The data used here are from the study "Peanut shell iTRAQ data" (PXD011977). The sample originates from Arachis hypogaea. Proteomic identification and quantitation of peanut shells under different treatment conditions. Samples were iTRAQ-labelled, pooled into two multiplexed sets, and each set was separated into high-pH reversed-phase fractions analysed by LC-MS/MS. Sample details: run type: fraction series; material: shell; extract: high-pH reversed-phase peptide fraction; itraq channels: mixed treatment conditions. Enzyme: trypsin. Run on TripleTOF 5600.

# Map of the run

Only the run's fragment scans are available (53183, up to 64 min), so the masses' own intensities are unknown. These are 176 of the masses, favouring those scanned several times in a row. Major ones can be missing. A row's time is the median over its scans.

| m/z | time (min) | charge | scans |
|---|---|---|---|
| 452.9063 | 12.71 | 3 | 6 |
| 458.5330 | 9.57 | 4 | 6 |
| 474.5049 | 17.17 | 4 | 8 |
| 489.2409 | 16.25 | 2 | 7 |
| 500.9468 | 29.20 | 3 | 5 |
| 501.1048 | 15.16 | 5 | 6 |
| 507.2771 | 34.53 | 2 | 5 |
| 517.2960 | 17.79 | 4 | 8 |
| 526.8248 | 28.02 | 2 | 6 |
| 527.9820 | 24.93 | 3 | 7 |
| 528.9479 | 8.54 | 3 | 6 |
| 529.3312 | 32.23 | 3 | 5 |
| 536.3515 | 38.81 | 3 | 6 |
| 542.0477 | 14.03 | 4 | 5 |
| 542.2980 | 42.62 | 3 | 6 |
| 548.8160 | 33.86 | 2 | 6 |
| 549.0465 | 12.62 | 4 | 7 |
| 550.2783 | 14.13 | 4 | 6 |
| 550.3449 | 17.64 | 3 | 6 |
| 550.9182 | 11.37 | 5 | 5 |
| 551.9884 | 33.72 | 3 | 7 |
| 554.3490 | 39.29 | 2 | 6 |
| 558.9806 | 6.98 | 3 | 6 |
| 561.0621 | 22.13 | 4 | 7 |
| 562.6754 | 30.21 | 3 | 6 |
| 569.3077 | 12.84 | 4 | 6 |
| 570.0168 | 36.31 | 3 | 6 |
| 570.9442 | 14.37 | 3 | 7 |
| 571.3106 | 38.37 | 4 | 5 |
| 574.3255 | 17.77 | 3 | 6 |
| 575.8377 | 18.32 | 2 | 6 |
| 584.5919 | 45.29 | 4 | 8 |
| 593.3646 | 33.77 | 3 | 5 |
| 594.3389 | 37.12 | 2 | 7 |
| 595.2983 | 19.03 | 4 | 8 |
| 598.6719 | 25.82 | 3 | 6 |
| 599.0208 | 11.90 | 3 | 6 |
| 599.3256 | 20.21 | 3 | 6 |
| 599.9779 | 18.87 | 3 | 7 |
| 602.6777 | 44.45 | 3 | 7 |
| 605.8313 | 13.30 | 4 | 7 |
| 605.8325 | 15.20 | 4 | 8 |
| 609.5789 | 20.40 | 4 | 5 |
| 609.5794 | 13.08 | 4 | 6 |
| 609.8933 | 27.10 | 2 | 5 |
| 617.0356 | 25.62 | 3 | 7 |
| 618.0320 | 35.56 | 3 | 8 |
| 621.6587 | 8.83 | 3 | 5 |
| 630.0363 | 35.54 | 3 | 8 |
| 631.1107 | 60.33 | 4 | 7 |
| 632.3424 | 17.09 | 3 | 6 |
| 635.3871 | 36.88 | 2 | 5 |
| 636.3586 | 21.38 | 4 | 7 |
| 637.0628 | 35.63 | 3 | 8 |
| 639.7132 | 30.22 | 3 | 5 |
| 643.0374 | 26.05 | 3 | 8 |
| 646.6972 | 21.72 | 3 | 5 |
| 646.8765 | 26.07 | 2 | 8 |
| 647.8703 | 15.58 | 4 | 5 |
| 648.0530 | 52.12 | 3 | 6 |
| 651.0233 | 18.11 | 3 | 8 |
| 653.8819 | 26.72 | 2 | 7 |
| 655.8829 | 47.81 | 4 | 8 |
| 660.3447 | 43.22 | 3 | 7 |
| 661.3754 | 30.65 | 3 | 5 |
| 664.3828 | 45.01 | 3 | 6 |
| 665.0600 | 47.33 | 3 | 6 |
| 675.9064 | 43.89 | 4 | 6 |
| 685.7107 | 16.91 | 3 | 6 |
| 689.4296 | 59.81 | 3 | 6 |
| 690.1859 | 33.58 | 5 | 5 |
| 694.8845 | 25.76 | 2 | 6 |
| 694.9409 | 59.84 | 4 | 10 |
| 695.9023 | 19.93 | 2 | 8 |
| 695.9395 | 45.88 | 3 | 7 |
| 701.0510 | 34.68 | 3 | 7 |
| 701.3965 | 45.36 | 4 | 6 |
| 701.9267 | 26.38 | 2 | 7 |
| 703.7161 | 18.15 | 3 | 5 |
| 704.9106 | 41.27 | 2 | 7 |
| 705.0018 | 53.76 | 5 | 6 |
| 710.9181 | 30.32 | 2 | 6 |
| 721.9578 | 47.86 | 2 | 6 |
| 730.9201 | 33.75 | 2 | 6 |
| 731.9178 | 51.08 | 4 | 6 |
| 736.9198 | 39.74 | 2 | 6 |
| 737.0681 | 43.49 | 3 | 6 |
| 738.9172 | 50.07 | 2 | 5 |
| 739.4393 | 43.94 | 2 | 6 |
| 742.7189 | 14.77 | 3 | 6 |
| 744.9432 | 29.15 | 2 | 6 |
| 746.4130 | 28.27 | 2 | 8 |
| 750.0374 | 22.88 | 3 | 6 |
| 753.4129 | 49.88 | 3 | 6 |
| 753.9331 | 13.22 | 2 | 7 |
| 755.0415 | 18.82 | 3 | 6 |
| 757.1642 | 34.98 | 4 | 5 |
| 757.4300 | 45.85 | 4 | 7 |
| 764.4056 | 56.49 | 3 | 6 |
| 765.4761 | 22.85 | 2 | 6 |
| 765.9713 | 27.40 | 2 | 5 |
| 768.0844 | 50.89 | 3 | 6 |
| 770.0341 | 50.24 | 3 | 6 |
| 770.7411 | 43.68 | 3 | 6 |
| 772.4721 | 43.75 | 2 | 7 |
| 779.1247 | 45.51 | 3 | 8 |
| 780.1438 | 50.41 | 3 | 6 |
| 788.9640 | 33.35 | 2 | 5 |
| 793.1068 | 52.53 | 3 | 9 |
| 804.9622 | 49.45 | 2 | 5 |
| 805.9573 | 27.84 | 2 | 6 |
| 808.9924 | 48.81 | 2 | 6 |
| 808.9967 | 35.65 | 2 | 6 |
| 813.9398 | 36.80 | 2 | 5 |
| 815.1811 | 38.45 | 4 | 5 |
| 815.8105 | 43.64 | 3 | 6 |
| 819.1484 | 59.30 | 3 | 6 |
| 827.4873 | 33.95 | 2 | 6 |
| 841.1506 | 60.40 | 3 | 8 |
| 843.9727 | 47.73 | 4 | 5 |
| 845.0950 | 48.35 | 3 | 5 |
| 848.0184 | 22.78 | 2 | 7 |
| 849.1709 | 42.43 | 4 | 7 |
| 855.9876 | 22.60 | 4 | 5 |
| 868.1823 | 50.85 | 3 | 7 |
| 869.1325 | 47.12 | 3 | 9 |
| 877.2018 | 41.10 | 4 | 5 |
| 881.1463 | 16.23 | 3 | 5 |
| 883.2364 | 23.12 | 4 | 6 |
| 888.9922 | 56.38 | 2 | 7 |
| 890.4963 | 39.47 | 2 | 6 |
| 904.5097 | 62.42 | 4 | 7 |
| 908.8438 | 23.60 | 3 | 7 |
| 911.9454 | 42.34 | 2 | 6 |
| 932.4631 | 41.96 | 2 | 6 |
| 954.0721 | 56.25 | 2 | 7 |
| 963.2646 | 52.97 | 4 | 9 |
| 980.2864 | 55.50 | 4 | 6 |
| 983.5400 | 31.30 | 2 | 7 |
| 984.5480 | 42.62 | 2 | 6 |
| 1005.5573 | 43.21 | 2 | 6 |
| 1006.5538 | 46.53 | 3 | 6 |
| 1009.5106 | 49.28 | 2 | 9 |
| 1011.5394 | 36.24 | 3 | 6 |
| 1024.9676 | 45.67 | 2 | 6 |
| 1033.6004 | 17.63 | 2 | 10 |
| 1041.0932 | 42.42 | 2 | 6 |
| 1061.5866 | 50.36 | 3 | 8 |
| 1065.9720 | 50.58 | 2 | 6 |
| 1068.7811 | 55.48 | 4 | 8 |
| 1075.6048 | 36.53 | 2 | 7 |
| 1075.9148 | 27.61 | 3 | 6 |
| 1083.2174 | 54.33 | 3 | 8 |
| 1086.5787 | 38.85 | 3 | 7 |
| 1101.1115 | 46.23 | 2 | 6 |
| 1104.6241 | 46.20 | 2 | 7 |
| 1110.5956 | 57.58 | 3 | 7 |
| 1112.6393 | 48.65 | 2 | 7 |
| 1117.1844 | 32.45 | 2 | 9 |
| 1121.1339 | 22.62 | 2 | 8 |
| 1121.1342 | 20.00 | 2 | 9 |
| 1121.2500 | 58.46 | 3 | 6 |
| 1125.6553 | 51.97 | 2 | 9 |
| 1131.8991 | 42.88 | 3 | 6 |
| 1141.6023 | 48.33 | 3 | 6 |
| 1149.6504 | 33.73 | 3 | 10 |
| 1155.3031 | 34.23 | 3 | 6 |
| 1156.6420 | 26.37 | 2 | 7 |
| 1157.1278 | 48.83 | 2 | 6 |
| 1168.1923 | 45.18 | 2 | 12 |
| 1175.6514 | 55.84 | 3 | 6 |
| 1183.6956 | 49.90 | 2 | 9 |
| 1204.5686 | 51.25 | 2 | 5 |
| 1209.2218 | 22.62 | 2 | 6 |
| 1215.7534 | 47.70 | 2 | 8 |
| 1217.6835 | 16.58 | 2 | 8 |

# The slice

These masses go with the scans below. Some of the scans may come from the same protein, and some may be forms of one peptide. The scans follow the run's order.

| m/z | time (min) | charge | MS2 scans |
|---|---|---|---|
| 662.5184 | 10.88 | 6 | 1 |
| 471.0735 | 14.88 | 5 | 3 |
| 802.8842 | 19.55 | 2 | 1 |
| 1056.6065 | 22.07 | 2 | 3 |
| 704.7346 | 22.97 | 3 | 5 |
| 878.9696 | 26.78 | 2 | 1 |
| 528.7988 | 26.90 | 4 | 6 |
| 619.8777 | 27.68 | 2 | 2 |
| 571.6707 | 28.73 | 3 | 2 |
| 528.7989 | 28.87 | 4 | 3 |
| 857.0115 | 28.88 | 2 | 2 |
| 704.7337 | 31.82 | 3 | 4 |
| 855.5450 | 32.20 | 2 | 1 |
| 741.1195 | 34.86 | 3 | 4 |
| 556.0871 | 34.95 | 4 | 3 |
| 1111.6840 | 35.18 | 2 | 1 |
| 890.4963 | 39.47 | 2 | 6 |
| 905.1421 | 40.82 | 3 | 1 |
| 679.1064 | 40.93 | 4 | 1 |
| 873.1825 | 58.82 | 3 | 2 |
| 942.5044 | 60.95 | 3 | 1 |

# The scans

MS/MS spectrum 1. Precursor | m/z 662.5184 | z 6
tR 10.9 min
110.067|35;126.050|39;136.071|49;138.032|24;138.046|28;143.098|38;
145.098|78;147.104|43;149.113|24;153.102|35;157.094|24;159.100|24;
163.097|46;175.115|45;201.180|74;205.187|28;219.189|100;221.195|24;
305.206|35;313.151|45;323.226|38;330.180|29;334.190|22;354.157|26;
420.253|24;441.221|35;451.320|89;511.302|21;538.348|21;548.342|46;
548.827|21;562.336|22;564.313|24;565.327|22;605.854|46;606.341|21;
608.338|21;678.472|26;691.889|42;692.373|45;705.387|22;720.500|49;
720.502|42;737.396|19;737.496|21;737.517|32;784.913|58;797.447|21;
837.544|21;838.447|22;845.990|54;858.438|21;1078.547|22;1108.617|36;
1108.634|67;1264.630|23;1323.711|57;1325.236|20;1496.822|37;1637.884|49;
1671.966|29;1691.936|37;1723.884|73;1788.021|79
Peptide candidates:
1. [iTRAQ8plex]-K[iTRAQ8plex]TEQN[Deamidated]GDADSSPSQQPPPSTSLSADDIRK[iTRAQ8plex] | 0.85
Protein: RRM domain-containing protein (Ahy_B03g063115, A0A444ZWB2)
Peak assignments:
* 313.151 = internal PSQ
* 451.320 = y1
* 511.302 = y6²⁺
* 548.342 = b4²⁺
* 564.313 = y13³⁺
* 605.854 = b5²⁺
* 691.889 = b7²⁺
* 705.387 = y10²⁺
* 720.502 = y3
* 737.517 = b1
* 784.913 = b9²⁺
* 797.447 = y12²⁺
* 1108.634 = y7
* 1496.822 = y11
* 1788.021 = y14

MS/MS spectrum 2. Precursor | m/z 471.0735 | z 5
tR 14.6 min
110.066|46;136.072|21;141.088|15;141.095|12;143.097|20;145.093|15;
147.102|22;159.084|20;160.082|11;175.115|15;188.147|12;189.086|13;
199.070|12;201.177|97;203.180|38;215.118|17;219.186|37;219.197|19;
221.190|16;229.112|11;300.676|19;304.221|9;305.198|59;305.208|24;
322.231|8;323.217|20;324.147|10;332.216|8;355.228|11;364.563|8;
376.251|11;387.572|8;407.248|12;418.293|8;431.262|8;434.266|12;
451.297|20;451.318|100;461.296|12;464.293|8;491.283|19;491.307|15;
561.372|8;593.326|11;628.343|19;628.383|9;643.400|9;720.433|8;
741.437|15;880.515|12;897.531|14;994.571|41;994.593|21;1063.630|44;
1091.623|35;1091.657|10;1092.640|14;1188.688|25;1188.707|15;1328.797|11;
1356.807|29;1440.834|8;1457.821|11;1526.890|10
Peptide candidates:
1. [iTRAQ8plex]-WHIRPPPPATSENIK[iTRAQ8plex] | 0.99
Protein: Agenet domain-containing protein (Ahy_B09g096273, A0A444XJI9)
Peak assignments:
* 407.248 = internal HIR
* 451.318 = y1
* 464.293 = internal IRPP
* 491.283 = b1
* 628.343 = b2
* 741.437 = b3
* 880.515 = b4-NH3
* 897.531 = b4
* 994.593 = b5
* 1091.657 = b6
* 1188.688 = b7
* 1356.807 = b9
* 1457.821 = b10

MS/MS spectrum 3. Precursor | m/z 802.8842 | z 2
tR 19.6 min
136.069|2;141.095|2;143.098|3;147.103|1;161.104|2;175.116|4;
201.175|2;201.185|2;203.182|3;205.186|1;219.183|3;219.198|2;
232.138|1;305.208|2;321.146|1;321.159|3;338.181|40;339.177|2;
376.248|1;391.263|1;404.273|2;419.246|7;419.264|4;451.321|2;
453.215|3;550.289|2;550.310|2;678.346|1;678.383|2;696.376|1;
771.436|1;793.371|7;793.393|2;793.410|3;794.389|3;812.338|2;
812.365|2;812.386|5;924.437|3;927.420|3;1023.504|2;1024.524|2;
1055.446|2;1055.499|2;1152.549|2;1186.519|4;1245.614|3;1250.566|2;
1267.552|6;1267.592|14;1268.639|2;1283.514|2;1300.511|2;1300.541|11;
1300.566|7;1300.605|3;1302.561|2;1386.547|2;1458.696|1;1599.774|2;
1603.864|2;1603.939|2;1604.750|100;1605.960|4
Peptide candidates:
1. [iTRAQ8plex]-NMQDMVEDYR | 0.99
Protein: Keratin, type II cytoskeletal 1 (KRT1, P04264, Homo sapiens) (or a close relative), a common contaminant
Peak assignments:
* 175.116 = y1
* 321.159 = y2-NH3
* 338.181 = y2
* 391.263 = a1
* 453.215 = y3
* 550.289 = b2
* 678.346 = b3
* 793.371 = b4
* 812.365 = y6
* 924.437 = b5
* 1023.504 = b6
* 1055.446 = y8
* 1152.549 = b7
* 1267.552 = b8

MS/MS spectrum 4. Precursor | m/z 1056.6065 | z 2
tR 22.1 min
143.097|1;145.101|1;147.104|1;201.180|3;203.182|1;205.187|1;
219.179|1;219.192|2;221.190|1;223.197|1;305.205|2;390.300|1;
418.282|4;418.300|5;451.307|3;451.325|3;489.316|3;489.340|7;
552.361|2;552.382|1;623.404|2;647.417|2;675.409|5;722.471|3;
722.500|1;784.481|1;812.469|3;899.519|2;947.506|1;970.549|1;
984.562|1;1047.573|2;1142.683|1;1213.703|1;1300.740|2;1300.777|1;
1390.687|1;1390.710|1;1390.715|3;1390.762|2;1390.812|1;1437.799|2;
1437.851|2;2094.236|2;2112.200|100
Peptide candidates:
1. [iTRAQ8plex]-LAWHSAGTFDVATK[iTRAQ8plex] | 0.99
Protein: L-ascorbate peroxidase (Ahy_A03g016822, A0A445E4E5)
Peak assignments:
* 390.300 = a1
* 418.300 = b1
* 451.325 = y1
* 489.340 = b2
* 552.361 = y2
* 623.404 = y3
* 647.417 = a3
* 675.409 = b3
* 722.471 = y4
* 784.481 = a4
* 812.469 = b4
* 899.519 = b5
* 970.549 = b6
* 984.562 = y6
* 1047.573 = precursor-H2O²⁺
* 1390.710 = b10

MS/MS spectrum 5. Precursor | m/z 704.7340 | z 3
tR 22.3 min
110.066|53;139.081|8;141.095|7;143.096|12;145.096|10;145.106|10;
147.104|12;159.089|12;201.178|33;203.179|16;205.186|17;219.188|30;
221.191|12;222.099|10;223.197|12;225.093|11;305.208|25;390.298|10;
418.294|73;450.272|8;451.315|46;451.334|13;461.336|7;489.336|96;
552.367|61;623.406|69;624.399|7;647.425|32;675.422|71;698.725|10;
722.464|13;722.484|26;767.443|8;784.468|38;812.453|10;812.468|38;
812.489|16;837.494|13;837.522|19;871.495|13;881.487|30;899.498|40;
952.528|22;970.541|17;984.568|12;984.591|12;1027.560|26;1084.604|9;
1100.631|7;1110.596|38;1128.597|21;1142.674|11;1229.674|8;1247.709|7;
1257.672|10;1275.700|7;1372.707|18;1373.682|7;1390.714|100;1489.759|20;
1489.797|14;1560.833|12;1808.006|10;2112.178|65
Same neutral mass as scan 4, in a different charge state and at about the same time. Shared peaks include that scan's b4, b6, b10, y1, y2, y3, y4 and y6.
Peptide candidates:
1. [iTRAQ8plex]-LAWHSAGTFDVATK[iTRAQ8plex] | 0.99
Protein: L-ascorbate peroxidase (Ahy_A03g016822, A0A445E4E5)
Peak assignments:
* 390.298 = a1
* 418.294 = b1
* 451.315 = y1
* 461.336 = a2
* 489.336 = b2
* 552.367 = y2
* 623.406 = y3
* 647.425 = a3
* 675.422 = b3
* 698.725 = precursor-H2O³⁺
* 722.464 = y4
* 812.468 = b4
* 837.494 = y5
* 881.487 = b5-H2O
* 899.498 = b5
* 952.528 = b6-H2O
* 970.541 = b6
* 984.568 = y6
* 1027.560 = b7
* 1110.596 = b8-H2O
* 1128.597 = b8
* 1257.672 = b9-H2O
* 1275.700 = b9
* 1372.707 = b10-H2O
* 1390.714 = b10
* 1489.759 = b11
* 1560.833 = b12
* 2112.178 = precursor

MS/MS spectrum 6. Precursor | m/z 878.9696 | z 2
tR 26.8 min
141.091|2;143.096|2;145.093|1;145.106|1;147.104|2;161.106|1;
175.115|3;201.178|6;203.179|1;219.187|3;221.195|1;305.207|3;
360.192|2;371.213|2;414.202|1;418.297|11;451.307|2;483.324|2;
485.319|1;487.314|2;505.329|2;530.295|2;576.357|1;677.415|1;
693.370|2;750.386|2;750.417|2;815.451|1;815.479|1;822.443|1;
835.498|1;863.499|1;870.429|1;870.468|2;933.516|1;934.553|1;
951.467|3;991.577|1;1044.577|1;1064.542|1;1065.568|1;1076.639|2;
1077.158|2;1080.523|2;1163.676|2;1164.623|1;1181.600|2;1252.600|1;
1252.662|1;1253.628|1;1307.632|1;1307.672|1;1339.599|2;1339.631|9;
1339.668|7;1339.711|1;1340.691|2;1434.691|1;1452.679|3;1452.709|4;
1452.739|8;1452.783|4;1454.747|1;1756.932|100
Peptide candidates:
1. [iTRAQ8plex]-LSATEEEVYNAAR | 0.90
Protein: ABC transporter B family member (Ahy_A07g032811, A0A445C7V5)
Peak assignments:
* 418.297 = b1
* 487.314 = b2-H2O
* 505.329 = b2
* 677.415 = b4
* 693.370 = y6
* 1064.542 = b7

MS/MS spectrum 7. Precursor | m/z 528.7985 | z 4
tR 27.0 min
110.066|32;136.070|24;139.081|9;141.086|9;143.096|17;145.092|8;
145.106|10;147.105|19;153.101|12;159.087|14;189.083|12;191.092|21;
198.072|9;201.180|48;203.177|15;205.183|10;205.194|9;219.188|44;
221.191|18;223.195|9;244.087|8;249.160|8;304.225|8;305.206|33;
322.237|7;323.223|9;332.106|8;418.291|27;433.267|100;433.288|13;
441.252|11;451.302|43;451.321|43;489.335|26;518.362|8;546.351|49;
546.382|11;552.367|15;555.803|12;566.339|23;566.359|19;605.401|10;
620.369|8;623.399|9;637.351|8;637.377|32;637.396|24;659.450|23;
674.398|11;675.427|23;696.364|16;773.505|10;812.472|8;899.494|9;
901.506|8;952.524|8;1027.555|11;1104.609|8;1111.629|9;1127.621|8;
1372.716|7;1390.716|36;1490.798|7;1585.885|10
The same neutral mass as scan 5, in a different charge state, but 5 min later. Recurring here: that scan's b2, b4, b5, b7, b10, y1, y2 and y3.
Peptide candidates:
1. [iTRAQ8plex]-LAWHSAGTFDVATK[iTRAQ8plex] | 0.99
Protein: L-ascorbate peroxidase (Ahy_A03g016822, A0A445E4E5)
Peak assignments:
* 418.291 = b1
* 441.252 = b5-H2O²⁺
* 451.321 = y1
* 489.335 = b2
* 552.367 = y2
* 555.803 = b8-H2O²⁺
* 605.401 = y3-H2O
* 623.399 = y3
* 812.472 = b4
* 899.494 = b5
* 952.524 = b6-H2O
* 1027.555 = b7
* 1372.716 = b10-H2O
* 1390.716 = b10

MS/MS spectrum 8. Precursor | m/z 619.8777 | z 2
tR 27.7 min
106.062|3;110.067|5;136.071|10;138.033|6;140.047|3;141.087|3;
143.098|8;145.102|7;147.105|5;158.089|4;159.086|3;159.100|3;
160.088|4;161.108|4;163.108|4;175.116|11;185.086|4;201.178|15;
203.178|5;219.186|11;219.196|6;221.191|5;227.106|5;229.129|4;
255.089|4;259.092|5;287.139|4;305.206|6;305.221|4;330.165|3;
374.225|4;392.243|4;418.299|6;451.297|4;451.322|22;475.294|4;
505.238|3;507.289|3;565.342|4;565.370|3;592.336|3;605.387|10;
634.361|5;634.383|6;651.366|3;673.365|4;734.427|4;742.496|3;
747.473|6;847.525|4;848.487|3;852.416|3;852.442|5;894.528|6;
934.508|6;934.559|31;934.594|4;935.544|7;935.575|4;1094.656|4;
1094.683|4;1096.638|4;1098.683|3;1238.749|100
Peptide candidates:
1. [iTRAQ8plex]-SLELFVAR | 0.90
Protein: Peroxisomal and mitochondrial division factor (Ahy_A07g031388, A0A445C3P1)
Peak assignments:
* 175.116 = y1
* 229.129 = y2-NH3
* 392.243 = b1
* 605.387 = y5
* 634.361 = b3
* 734.427 = y6
* 894.528 = b5
* 1238.749 = precursor

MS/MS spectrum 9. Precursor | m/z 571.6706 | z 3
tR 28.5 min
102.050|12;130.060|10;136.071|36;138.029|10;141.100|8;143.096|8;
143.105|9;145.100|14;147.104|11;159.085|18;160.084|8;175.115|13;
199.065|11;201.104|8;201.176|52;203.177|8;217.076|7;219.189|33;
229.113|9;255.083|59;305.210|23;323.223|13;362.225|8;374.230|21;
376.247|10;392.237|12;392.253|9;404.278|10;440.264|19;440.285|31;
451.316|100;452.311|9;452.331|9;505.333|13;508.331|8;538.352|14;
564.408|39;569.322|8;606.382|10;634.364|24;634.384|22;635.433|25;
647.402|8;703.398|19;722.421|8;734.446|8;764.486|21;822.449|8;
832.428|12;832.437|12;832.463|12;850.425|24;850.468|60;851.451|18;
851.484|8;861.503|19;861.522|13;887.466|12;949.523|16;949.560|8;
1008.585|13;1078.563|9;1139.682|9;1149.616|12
Peptide candidates:
1. [iTRAQ8plex]-SLESEVEALK[iTRAQ8plex] | 0.99
Protein: Endoplasmic reticulum transmembrane protein (Ahy_B03g067152, A0A445A5X1)
Peak assignments:
* 374.230 = y4-NH3²⁺
* 392.237 = b1
* 451.316 = y1
* 505.333 = b2
* 564.408 = y2
* 606.382 = a3
* 634.364 = b3
* 635.433 = y3
* 703.398 = b4-H2O
* 764.486 = y4
* 832.437 = b5-H2O
* 949.523 = b6
* 1078.563 = b7
* 1149.616 = b8

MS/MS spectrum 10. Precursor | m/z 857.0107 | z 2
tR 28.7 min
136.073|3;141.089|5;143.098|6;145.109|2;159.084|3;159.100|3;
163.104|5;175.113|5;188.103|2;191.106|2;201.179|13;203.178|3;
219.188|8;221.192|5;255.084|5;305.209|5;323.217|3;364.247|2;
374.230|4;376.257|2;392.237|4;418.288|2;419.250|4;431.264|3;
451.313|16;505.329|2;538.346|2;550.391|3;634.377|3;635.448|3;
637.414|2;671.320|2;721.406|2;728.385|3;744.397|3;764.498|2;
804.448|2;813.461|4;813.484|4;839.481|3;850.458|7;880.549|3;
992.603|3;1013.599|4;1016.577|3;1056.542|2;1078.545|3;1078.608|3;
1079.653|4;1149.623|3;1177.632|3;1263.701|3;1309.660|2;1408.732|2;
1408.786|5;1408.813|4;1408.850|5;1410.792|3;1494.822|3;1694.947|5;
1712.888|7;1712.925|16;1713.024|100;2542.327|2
The same neutral mass as scan 9, at another charge and at about the same time. The peaks in common include that scan's b1, b2, b3, b7, y1 and y3.
Peptide candidates:
1. [iTRAQ8plex]-SLESEVEALK[iTRAQ8plex] | 0.90
Protein: Endoplasmic reticulum transmembrane protein (Ahy_B03g067152, A0A445A5X1)
Peak assignments:
* 364.247 = a1
* 392.237 = b1
* 451.313 = y1
* 505.329 = b2
* 634.377 = b3
* 635.448 = y3
* 721.406 = b4
* 850.458 = b5
* 992.603 = y6
* 1078.545 = b7

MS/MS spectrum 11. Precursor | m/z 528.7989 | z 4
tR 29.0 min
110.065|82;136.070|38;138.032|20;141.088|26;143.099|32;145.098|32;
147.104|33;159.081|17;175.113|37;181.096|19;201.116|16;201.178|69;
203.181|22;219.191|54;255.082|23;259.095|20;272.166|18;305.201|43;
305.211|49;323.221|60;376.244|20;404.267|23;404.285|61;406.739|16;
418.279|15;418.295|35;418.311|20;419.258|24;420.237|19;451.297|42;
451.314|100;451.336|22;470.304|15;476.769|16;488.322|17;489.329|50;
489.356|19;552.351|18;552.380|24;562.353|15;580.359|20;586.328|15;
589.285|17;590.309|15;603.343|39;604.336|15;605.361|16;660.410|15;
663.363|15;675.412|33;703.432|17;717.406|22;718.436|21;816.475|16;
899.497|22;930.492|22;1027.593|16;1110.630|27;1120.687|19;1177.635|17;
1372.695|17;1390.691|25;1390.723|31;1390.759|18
Same precursor as scan 7, but 2 min later. Shared peaks include that scan's b1, b2, b5, b10 and y1.
Peptide candidates:
1. [iTRAQ8plex]-LAWHSAGTFDVATK[iTRAQ8plex] | 0.99
Protein: L-ascorbate peroxidase (Ahy_A03g016822, A0A445E4E5)
Peak assignments:
* 305.211 = cleaved tag
* 406.739 = b4²⁺
* 418.295 = b1
* 419.258 = y5²⁺
* 451.314 = y1
* 476.769 = b6-H2O²⁺
* 489.329 = b2
* 675.412 = b3
* 899.497 = b5
* 1372.695 = b10-H2O
* 1390.691 = b10

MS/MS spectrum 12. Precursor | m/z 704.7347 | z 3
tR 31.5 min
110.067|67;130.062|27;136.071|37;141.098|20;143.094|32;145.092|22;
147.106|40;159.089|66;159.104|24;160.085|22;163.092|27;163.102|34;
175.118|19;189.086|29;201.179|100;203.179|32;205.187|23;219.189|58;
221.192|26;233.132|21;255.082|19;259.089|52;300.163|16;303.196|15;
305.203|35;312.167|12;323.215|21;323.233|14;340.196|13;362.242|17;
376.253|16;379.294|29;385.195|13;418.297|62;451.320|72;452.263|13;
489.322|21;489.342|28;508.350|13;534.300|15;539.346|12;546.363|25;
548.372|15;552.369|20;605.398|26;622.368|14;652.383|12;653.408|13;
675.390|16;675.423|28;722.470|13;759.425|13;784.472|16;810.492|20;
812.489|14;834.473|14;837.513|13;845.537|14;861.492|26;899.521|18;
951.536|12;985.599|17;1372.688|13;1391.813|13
Same precursor as scan 5, but 9 min later. The peaks in common include that scan's b1, b2, b3, y1, y2, y4 and y5.
Peptide candidates:
1. [iTRAQ8plex]-LAWHSAGTFDVATK[iTRAQ8plex] | 0.99
Protein: L-ascorbate peroxidase (Ahy_A03g016822, A0A445E4E5)
Peak assignments:
* 159.089 = imm. W
* 303.196 = y3-H2O²⁺
* 418.297 = b1
* 451.320 = y1
* 489.342 = b2
* 534.300 = y7-H2O²⁺
* 552.369 = y2
* 605.398 = y3-H2O
* 675.423 = b3
* 722.470 = y4
* 812.489 = b4
* 837.513 = y5
* 899.521 = b5
* 1372.688 = b10-H2O

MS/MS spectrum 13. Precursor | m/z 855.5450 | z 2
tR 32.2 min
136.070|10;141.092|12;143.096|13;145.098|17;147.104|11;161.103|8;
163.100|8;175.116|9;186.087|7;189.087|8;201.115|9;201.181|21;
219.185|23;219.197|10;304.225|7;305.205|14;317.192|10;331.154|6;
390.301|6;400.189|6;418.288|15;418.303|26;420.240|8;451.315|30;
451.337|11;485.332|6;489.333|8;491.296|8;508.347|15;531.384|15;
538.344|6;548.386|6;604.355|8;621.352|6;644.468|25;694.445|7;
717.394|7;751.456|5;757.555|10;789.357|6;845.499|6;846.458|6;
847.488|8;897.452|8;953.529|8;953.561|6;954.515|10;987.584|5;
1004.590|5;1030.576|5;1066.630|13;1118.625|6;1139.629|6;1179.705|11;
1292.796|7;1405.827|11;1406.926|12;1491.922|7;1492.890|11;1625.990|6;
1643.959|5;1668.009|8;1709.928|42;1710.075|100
Peptide candidates:
1. [iTRAQ8plex]-LLLIGDSSVGK[iTRAQ8plex] | 0.99
Protein: Ras-related protein (Ahy_A04g021264, A0A445DJU2)
Peak assignments:
* 390.301 = a1
* 418.303 = b1
* 451.315 = y1
* 508.347 = y2
* 531.384 = b2
* 644.468 = b3
* 694.445 = y4
* 757.555 = b4
* 953.529 = y7
* 1066.630 = y8
* 1179.705 = y9
* 1292.796 = y10
* 1710.075 = precursor

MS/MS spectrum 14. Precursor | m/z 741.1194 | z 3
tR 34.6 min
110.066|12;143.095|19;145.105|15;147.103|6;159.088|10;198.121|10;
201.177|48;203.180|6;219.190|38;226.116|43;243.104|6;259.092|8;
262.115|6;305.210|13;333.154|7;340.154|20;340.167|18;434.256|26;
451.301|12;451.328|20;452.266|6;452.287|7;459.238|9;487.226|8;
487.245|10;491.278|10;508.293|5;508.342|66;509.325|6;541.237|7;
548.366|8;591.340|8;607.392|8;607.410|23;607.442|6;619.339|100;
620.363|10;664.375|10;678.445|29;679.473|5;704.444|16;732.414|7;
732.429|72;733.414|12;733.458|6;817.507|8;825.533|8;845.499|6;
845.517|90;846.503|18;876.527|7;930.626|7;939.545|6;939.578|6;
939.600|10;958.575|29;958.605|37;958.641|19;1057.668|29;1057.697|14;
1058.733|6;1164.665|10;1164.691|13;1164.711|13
Peptide candidates:
1. [iTRAQ8plex]-EGQILLVPQNFAVGK[iTRAQ8plex] | 0.99
Protein: Conarachin (Q647H1)
Peak assignments:
* 333.154 = internal NFA
* 434.256 = b1
* 491.278 = b2
* 508.342 = y2
* 591.340 = a3
* 607.410 = y3
* 619.339 = b3
* 678.445 = y4
* 732.414 = b4
* 817.507 = a5
* 845.499 = b5
* 939.545 = y6
* 958.575 = b6
* 1057.668 = b7
* 1164.665 = y8

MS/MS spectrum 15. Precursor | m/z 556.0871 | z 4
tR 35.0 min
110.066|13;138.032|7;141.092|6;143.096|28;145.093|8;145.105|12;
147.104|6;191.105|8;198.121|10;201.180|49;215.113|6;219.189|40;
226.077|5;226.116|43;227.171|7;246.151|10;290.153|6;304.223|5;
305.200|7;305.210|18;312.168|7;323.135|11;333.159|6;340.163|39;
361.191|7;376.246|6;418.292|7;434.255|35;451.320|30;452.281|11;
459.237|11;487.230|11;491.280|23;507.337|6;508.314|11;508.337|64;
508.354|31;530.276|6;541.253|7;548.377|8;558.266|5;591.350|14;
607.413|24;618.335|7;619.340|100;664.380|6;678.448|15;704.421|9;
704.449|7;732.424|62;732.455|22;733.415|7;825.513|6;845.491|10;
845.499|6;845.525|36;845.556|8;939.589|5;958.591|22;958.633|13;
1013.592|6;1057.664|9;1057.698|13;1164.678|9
The same neutral mass as scan 14, at another charge and at about the same time. Shared peaks include that scan's b4, b5, b6, b7, y2, y3, y4 and y8.
Peptide candidates:
1. [iTRAQ8plex]-EGQILLVPQNFAVGK[iTRAQ8plex] | 0.99
Protein: Conarachin (Q647H1)
Peak assignments:
* 333.159 = internal NFA
* 340.163 = internal PQN
* 434.255 = b1
* 451.320 = y1
* 487.230 = internal PQNF
* 491.280 = b2
* 508.337 = y2
* 558.266 = internal PQNFA
* 591.350 = a3
* 607.413 = y3
* 619.340 = b3
* 678.448 = y4
* 732.424 = b4
* 825.513 = y5
* 845.499 = b5
* 958.591 = b6
* 1057.664 = b7
* 1164.678 = y8

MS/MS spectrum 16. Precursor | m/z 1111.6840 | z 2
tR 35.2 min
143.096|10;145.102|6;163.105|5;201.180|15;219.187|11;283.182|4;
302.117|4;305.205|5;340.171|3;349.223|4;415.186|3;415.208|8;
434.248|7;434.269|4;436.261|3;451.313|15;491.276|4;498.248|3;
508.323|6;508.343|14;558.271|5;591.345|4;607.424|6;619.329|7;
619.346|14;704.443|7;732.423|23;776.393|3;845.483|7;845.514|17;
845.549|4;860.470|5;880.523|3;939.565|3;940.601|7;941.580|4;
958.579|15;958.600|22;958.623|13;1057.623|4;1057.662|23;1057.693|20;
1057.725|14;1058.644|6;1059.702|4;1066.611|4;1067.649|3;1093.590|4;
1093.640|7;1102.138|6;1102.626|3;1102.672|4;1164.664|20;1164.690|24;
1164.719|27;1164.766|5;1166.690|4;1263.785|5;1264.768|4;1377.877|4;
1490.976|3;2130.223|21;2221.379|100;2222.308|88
Peptide candidates:
1. [iTRAQ8plex]-EGQILLVPQNFAVGK[iTRAQ8plex] selected as M+1 | 0.99
Protein: Conarachin (Q647H1)
Peak assignments:
* 434.248 = b1
* 451.313 = y1
* 491.276 = b2
* 508.343 = y2
* 591.345 = a3
* 619.329 = b3
* 732.423 = b4
* 845.514 = b5
* 939.565 = y6
* 958.579 = b6
* 1057.662 = b7
* 1102.138 = precursor-H2O²⁺
* 1164.664 = y8
* 1264.768 = b9-H2O

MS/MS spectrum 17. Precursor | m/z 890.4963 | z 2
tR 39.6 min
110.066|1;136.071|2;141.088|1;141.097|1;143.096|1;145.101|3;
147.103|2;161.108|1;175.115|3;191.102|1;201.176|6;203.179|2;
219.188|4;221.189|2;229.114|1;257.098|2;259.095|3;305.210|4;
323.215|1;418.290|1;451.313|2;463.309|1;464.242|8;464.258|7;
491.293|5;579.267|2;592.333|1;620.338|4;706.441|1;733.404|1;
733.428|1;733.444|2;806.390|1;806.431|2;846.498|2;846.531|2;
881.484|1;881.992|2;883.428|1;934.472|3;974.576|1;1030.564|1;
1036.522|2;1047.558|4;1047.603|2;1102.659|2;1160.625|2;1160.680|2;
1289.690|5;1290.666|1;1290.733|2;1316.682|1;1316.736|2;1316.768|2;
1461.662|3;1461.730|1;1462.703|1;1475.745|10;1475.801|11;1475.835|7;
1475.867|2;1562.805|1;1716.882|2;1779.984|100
Peptide candidates:
1. [iTRAQ8plex]-WELLQQVDTSTR | 0.99
Protein: Keratin, type II cytoskeletal 1 (KRT1, P04264, Homo sapiens) (or a close relative), a common contaminant
Peak assignments:
* 463.309 = a1
* 464.242 = y4
* 491.293 = b1
* 579.267 = y5
* 592.333 = a2
* 620.338 = b2
* 733.428 = b3
* 806.390 = y7
* 846.498 = b4
* 881.484 = precursor-H2O²⁺
* 881.992 = precursor-H2O²⁺+i
* 934.472 = y8
* 974.576 = b5
* 1047.558 = y9
* 1160.625 = y10
* 1289.690 = y11
* 1316.736 = b8

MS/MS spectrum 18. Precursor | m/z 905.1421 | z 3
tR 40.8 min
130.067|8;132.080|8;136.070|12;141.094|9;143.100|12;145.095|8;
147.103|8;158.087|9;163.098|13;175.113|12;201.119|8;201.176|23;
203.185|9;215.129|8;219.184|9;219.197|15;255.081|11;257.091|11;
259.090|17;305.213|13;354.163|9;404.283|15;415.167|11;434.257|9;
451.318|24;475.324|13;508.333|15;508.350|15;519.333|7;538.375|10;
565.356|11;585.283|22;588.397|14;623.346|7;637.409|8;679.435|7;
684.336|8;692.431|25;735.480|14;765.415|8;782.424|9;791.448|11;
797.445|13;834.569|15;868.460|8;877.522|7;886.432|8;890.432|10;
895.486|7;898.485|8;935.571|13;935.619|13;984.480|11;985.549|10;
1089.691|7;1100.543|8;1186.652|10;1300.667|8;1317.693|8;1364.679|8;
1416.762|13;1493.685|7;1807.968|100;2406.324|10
Peptide candidates:
1. [iTRAQ8plex]-GILFVTPGMETYDGMIVGEHSR | 0.90
Protein: Tr-type G domain-containing protein (Ahy_A03g015151, A0A445DZV0)
Peak assignments:
* 305.213 = cleaved tag
* 475.324 = b2
* 585.283 = y5
* 588.397 = b3
* 684.336 = y6
* 735.480 = b4
* 797.445 = y7
* 935.571 = b6
* 1089.691 = b8
* 1100.543 = y10
* 1493.685 = y13

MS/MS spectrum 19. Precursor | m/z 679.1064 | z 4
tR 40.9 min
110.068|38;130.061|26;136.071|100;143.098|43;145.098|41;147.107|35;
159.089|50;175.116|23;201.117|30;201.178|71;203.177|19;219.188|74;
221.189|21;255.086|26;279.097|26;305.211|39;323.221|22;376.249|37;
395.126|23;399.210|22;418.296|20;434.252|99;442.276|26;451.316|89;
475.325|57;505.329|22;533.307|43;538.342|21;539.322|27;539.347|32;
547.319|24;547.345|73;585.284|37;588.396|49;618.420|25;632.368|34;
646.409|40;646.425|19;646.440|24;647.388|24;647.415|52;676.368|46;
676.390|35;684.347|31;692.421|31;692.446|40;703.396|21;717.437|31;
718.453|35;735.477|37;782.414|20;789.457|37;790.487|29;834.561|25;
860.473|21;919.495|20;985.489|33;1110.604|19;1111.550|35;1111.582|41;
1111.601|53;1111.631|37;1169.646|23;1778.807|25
Same neutral mass as scan 18, in a different charge state and at about the same time. Recurring here: scan 18's b2, b3, b4, y5 and y6.
Peptide candidates:
1. [iTRAQ8plex]-GILFVTPGMETYDGMIVGEHSR | 0.90
Protein: Tr-type G domain-containing protein (Ahy_A03g015151, A0A445DZV0)
Peak assignments:
* 175.116 = y1
* 399.210 = y3
* 475.325 = b2
* 585.284 = y5
* 588.396 = b3
* 684.347 = y6
* 735.477 = b4
* 834.561 = b5
* 985.489 = y9
* 1778.807 = y16

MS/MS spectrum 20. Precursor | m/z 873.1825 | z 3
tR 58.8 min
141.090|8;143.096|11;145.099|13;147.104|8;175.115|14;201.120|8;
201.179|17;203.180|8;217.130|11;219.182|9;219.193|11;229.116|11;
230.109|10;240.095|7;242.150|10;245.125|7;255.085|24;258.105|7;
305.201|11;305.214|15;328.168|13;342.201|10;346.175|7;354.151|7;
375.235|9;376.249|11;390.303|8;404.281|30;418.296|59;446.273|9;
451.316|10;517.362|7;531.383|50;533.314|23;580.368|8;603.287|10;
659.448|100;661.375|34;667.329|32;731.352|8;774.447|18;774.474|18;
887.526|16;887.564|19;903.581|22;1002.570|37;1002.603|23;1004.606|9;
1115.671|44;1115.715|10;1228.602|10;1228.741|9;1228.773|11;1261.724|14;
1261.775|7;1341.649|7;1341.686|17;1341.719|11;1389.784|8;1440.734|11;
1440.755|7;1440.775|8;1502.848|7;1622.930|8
Peptide candidates:
1. [iTRAQ8plex]-ILQPFTQEQLIDLLQSASLR | 0.99
Protein: RRM domain-containing protein (Ahy_B03g063115, A0A444ZWB2)
Peak assignments:
* 242.150 = internal LQ
* 305.214 = cleaved tag
* 328.168 = internal PFT-H2O
* 342.201 = internal LID
* 346.175 = internal PFT
* 375.235 = y3
* 390.303 = a1
* 418.296 = b1
* 446.273 = y4
* 531.383 = b2
* 533.314 = y5
* 659.448 = b3
* 661.375 = y6
* 774.447 = y7
* 887.526 = y8
* 903.581 = b5
* 1002.570 = y9
* 1004.606 = b6
* 1228.741 = y11
* 1261.724 = b8
* 1389.784 = b9
* 1502.848 = b10

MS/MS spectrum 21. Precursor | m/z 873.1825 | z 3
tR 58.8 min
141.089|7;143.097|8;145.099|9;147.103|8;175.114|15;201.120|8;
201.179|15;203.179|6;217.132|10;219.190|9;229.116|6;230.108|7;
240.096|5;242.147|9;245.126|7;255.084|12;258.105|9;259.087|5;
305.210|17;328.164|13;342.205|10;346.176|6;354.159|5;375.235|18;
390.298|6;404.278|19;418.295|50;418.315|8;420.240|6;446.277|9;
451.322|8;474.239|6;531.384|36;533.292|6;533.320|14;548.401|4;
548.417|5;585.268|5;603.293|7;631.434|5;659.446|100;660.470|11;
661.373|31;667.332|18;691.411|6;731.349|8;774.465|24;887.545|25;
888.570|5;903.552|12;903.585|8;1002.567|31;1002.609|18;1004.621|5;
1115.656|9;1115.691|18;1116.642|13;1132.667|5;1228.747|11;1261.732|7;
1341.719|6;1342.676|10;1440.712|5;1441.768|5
The same precursor as scan 20 and at about the same time. The peaks in common include that scan's y3, y4, y5, y6, y7, y8, y9 and y11.
Peptide candidates:
1. [iTRAQ8plex]-ILQPFTQEQLIDLLQSASLR | 0.99
Protein: RRM domain-containing protein (Ahy_B03g063115, A0A444ZWB2)
Peak assignments:
* 342.205 = internal LID
* 375.235 = y3
* 390.298 = a1
* 418.295 = b1
* 446.277 = y4
* 474.239 = internal QPFT
* 531.384 = b2
* 533.320 = y5
* 631.434 = a3
* 659.446 = b3
* 661.373 = y6
* 731.349 = internal PFTQEQ
* 774.465 = y7
* 887.545 = y8
* 903.552 = b5
* 1002.567 = y9
* 1004.621 = b6
* 1115.656 = y10
* 1132.667 = b7
* 1228.747 = y11
* 1261.732 = b8

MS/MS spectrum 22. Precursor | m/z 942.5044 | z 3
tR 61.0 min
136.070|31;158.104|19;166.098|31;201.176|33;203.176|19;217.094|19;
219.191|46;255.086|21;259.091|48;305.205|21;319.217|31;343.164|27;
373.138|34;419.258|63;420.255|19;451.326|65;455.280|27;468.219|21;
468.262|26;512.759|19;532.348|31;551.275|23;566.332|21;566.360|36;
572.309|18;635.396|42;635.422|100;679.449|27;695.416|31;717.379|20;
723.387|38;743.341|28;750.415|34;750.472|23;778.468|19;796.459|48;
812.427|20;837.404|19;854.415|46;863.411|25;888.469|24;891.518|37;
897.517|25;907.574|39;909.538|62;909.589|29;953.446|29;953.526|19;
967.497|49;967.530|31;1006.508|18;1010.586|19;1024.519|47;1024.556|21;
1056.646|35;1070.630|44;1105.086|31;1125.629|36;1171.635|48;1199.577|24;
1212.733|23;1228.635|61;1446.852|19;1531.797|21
Peptide candidates:
1. [iTRAQ8plex]-DMATMLGFGIGDELYDLIDK[iTRAQ8plex] | 0.90
Protein: Protein CHLORORESPIRATORY REDUCTION 6 (Ahy_B01g055269, A0A445AVT4)
Peak assignments:
* 451.326 = y1
* 551.275 = b2
* 566.360 = y2
* 854.415 = b5
* 967.497 = b6
* 1006.508 = b7-H2O
* 1024.519 = b7
* 1070.630 = y6

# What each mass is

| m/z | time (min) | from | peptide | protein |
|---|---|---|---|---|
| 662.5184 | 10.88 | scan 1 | [iTRAQ8plex]-K[iTRAQ8plex]TEQN[Deamidated]GDADSSPSQQPPPSTSLSADDIRK[iTRAQ8plex] | RRM domain-containing protein (A0A444ZWB2) |
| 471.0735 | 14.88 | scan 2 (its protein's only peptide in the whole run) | [iTRAQ8plex]-WHIRPPPPATSENIK[iTRAQ8plex] | Agenet domain-containing protein (A0A444XJI9) (rests on one peptide) |
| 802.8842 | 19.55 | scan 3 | [iTRAQ8plex]-NMQDMVEDYR | KRT1 of Homo sapiens (or a close relative), a contaminant |
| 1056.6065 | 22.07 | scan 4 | [iTRAQ8plex]-LAWHSAGTFDVATK[iTRAQ8plex] | L-ascorbate peroxidase (A0A445E4E5) |
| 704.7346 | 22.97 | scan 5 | [iTRAQ8plex]-LAWHSAGTFDVATK[iTRAQ8plex] | L-ascorbate peroxidase (A0A445E4E5) |
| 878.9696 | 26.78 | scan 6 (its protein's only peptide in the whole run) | [iTRAQ8plex]-LSATEEEVYNAAR | ABC transporter B family member (A0A445C7V5) (rests on one peptide) |
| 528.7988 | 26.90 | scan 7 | [iTRAQ8plex]-LAWHSAGTFDVATK[iTRAQ8plex] | L-ascorbate peroxidase (A0A445E4E5) |
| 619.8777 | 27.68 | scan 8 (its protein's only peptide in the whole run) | [iTRAQ8plex]-SLELFVAR | Peroxisomal and mitochondrial division factor (A0A445C3P1) (rests on one peptide) |
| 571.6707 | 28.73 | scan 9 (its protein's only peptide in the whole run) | [iTRAQ8plex]-SLESEVEALK[iTRAQ8plex] | Endoplasmic reticulum transmembrane protein (A0A445A5X1) (rests on one peptide) |
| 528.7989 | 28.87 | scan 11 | [iTRAQ8plex]-LAWHSAGTFDVATK[iTRAQ8plex] | L-ascorbate peroxidase (A0A445E4E5) |
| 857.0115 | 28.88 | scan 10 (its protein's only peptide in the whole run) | [iTRAQ8plex]-SLESEVEALK[iTRAQ8plex] | Endoplasmic reticulum transmembrane protein (A0A445A5X1) (rests on one peptide) |
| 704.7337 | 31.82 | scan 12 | [iTRAQ8plex]-LAWHSAGTFDVATK[iTRAQ8plex] | L-ascorbate peroxidase (A0A445E4E5) |
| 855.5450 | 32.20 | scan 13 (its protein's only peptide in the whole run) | [iTRAQ8plex]-LLLIGDSSVGK[iTRAQ8plex] | Ras-related protein (A0A445DJU2) (rests on one peptide) |
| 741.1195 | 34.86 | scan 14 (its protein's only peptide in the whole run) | [iTRAQ8plex]-EGQILLVPQNFAVGK[iTRAQ8plex] | Conarachin (Q647H1) (rests on one peptide) |
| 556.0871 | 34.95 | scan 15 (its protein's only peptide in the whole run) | [iTRAQ8plex]-EGQILLVPQNFAVGK[iTRAQ8plex] | Conarachin (Q647H1) (rests on one peptide) |
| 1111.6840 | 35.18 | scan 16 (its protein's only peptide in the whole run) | [iTRAQ8plex]-EGQILLVPQNFAVGK[iTRAQ8plex] selected as M+1 | Conarachin (Q647H1) (rests on one peptide) |
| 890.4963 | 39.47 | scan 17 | [iTRAQ8plex]-WELLQQVDTSTR | KRT1 of Homo sapiens (or a close relative), a contaminant |
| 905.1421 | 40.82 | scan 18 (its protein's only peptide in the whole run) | [iTRAQ8plex]-GILFVTPGMETYDGMIVGEHSR | Tr-type G domain-containing protein (A0A445DZV0) (rests on one peptide) |
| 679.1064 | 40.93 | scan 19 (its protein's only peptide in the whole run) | [iTRAQ8plex]-GILFVTPGMETYDGMIVGEHSR | Tr-type G domain-containing protein (A0A445DZV0) (rests on one peptide) |
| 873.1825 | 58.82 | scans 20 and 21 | [iTRAQ8plex]-ILQPFTQEQLIDLLQSASLR | RRM domain-containing protein (A0A444ZWB2) |
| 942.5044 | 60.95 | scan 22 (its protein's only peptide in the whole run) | [iTRAQ8plex]-DMATMLGFGIGDELYDLIDK[iTRAQ8plex] | Protein CHLORORESPIRATORY REDUCTION 6 (A0A445AVT4) (rests on one peptide) |

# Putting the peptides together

- Scans 1, 20 and 21: 2 peptides of RRM domain-containing protein (Ahy_B03g063115, A0A444ZWB2). These scans cover residues 8-56 of its 454 residues.
- Scans 3 and 17: 2 peptides of Keratin, type II cytoskeletal 1 (KRT1, P04264, Homo sapiens), a common contaminant. These scans cover residues 212-223 and 258-267 of its 644 residues.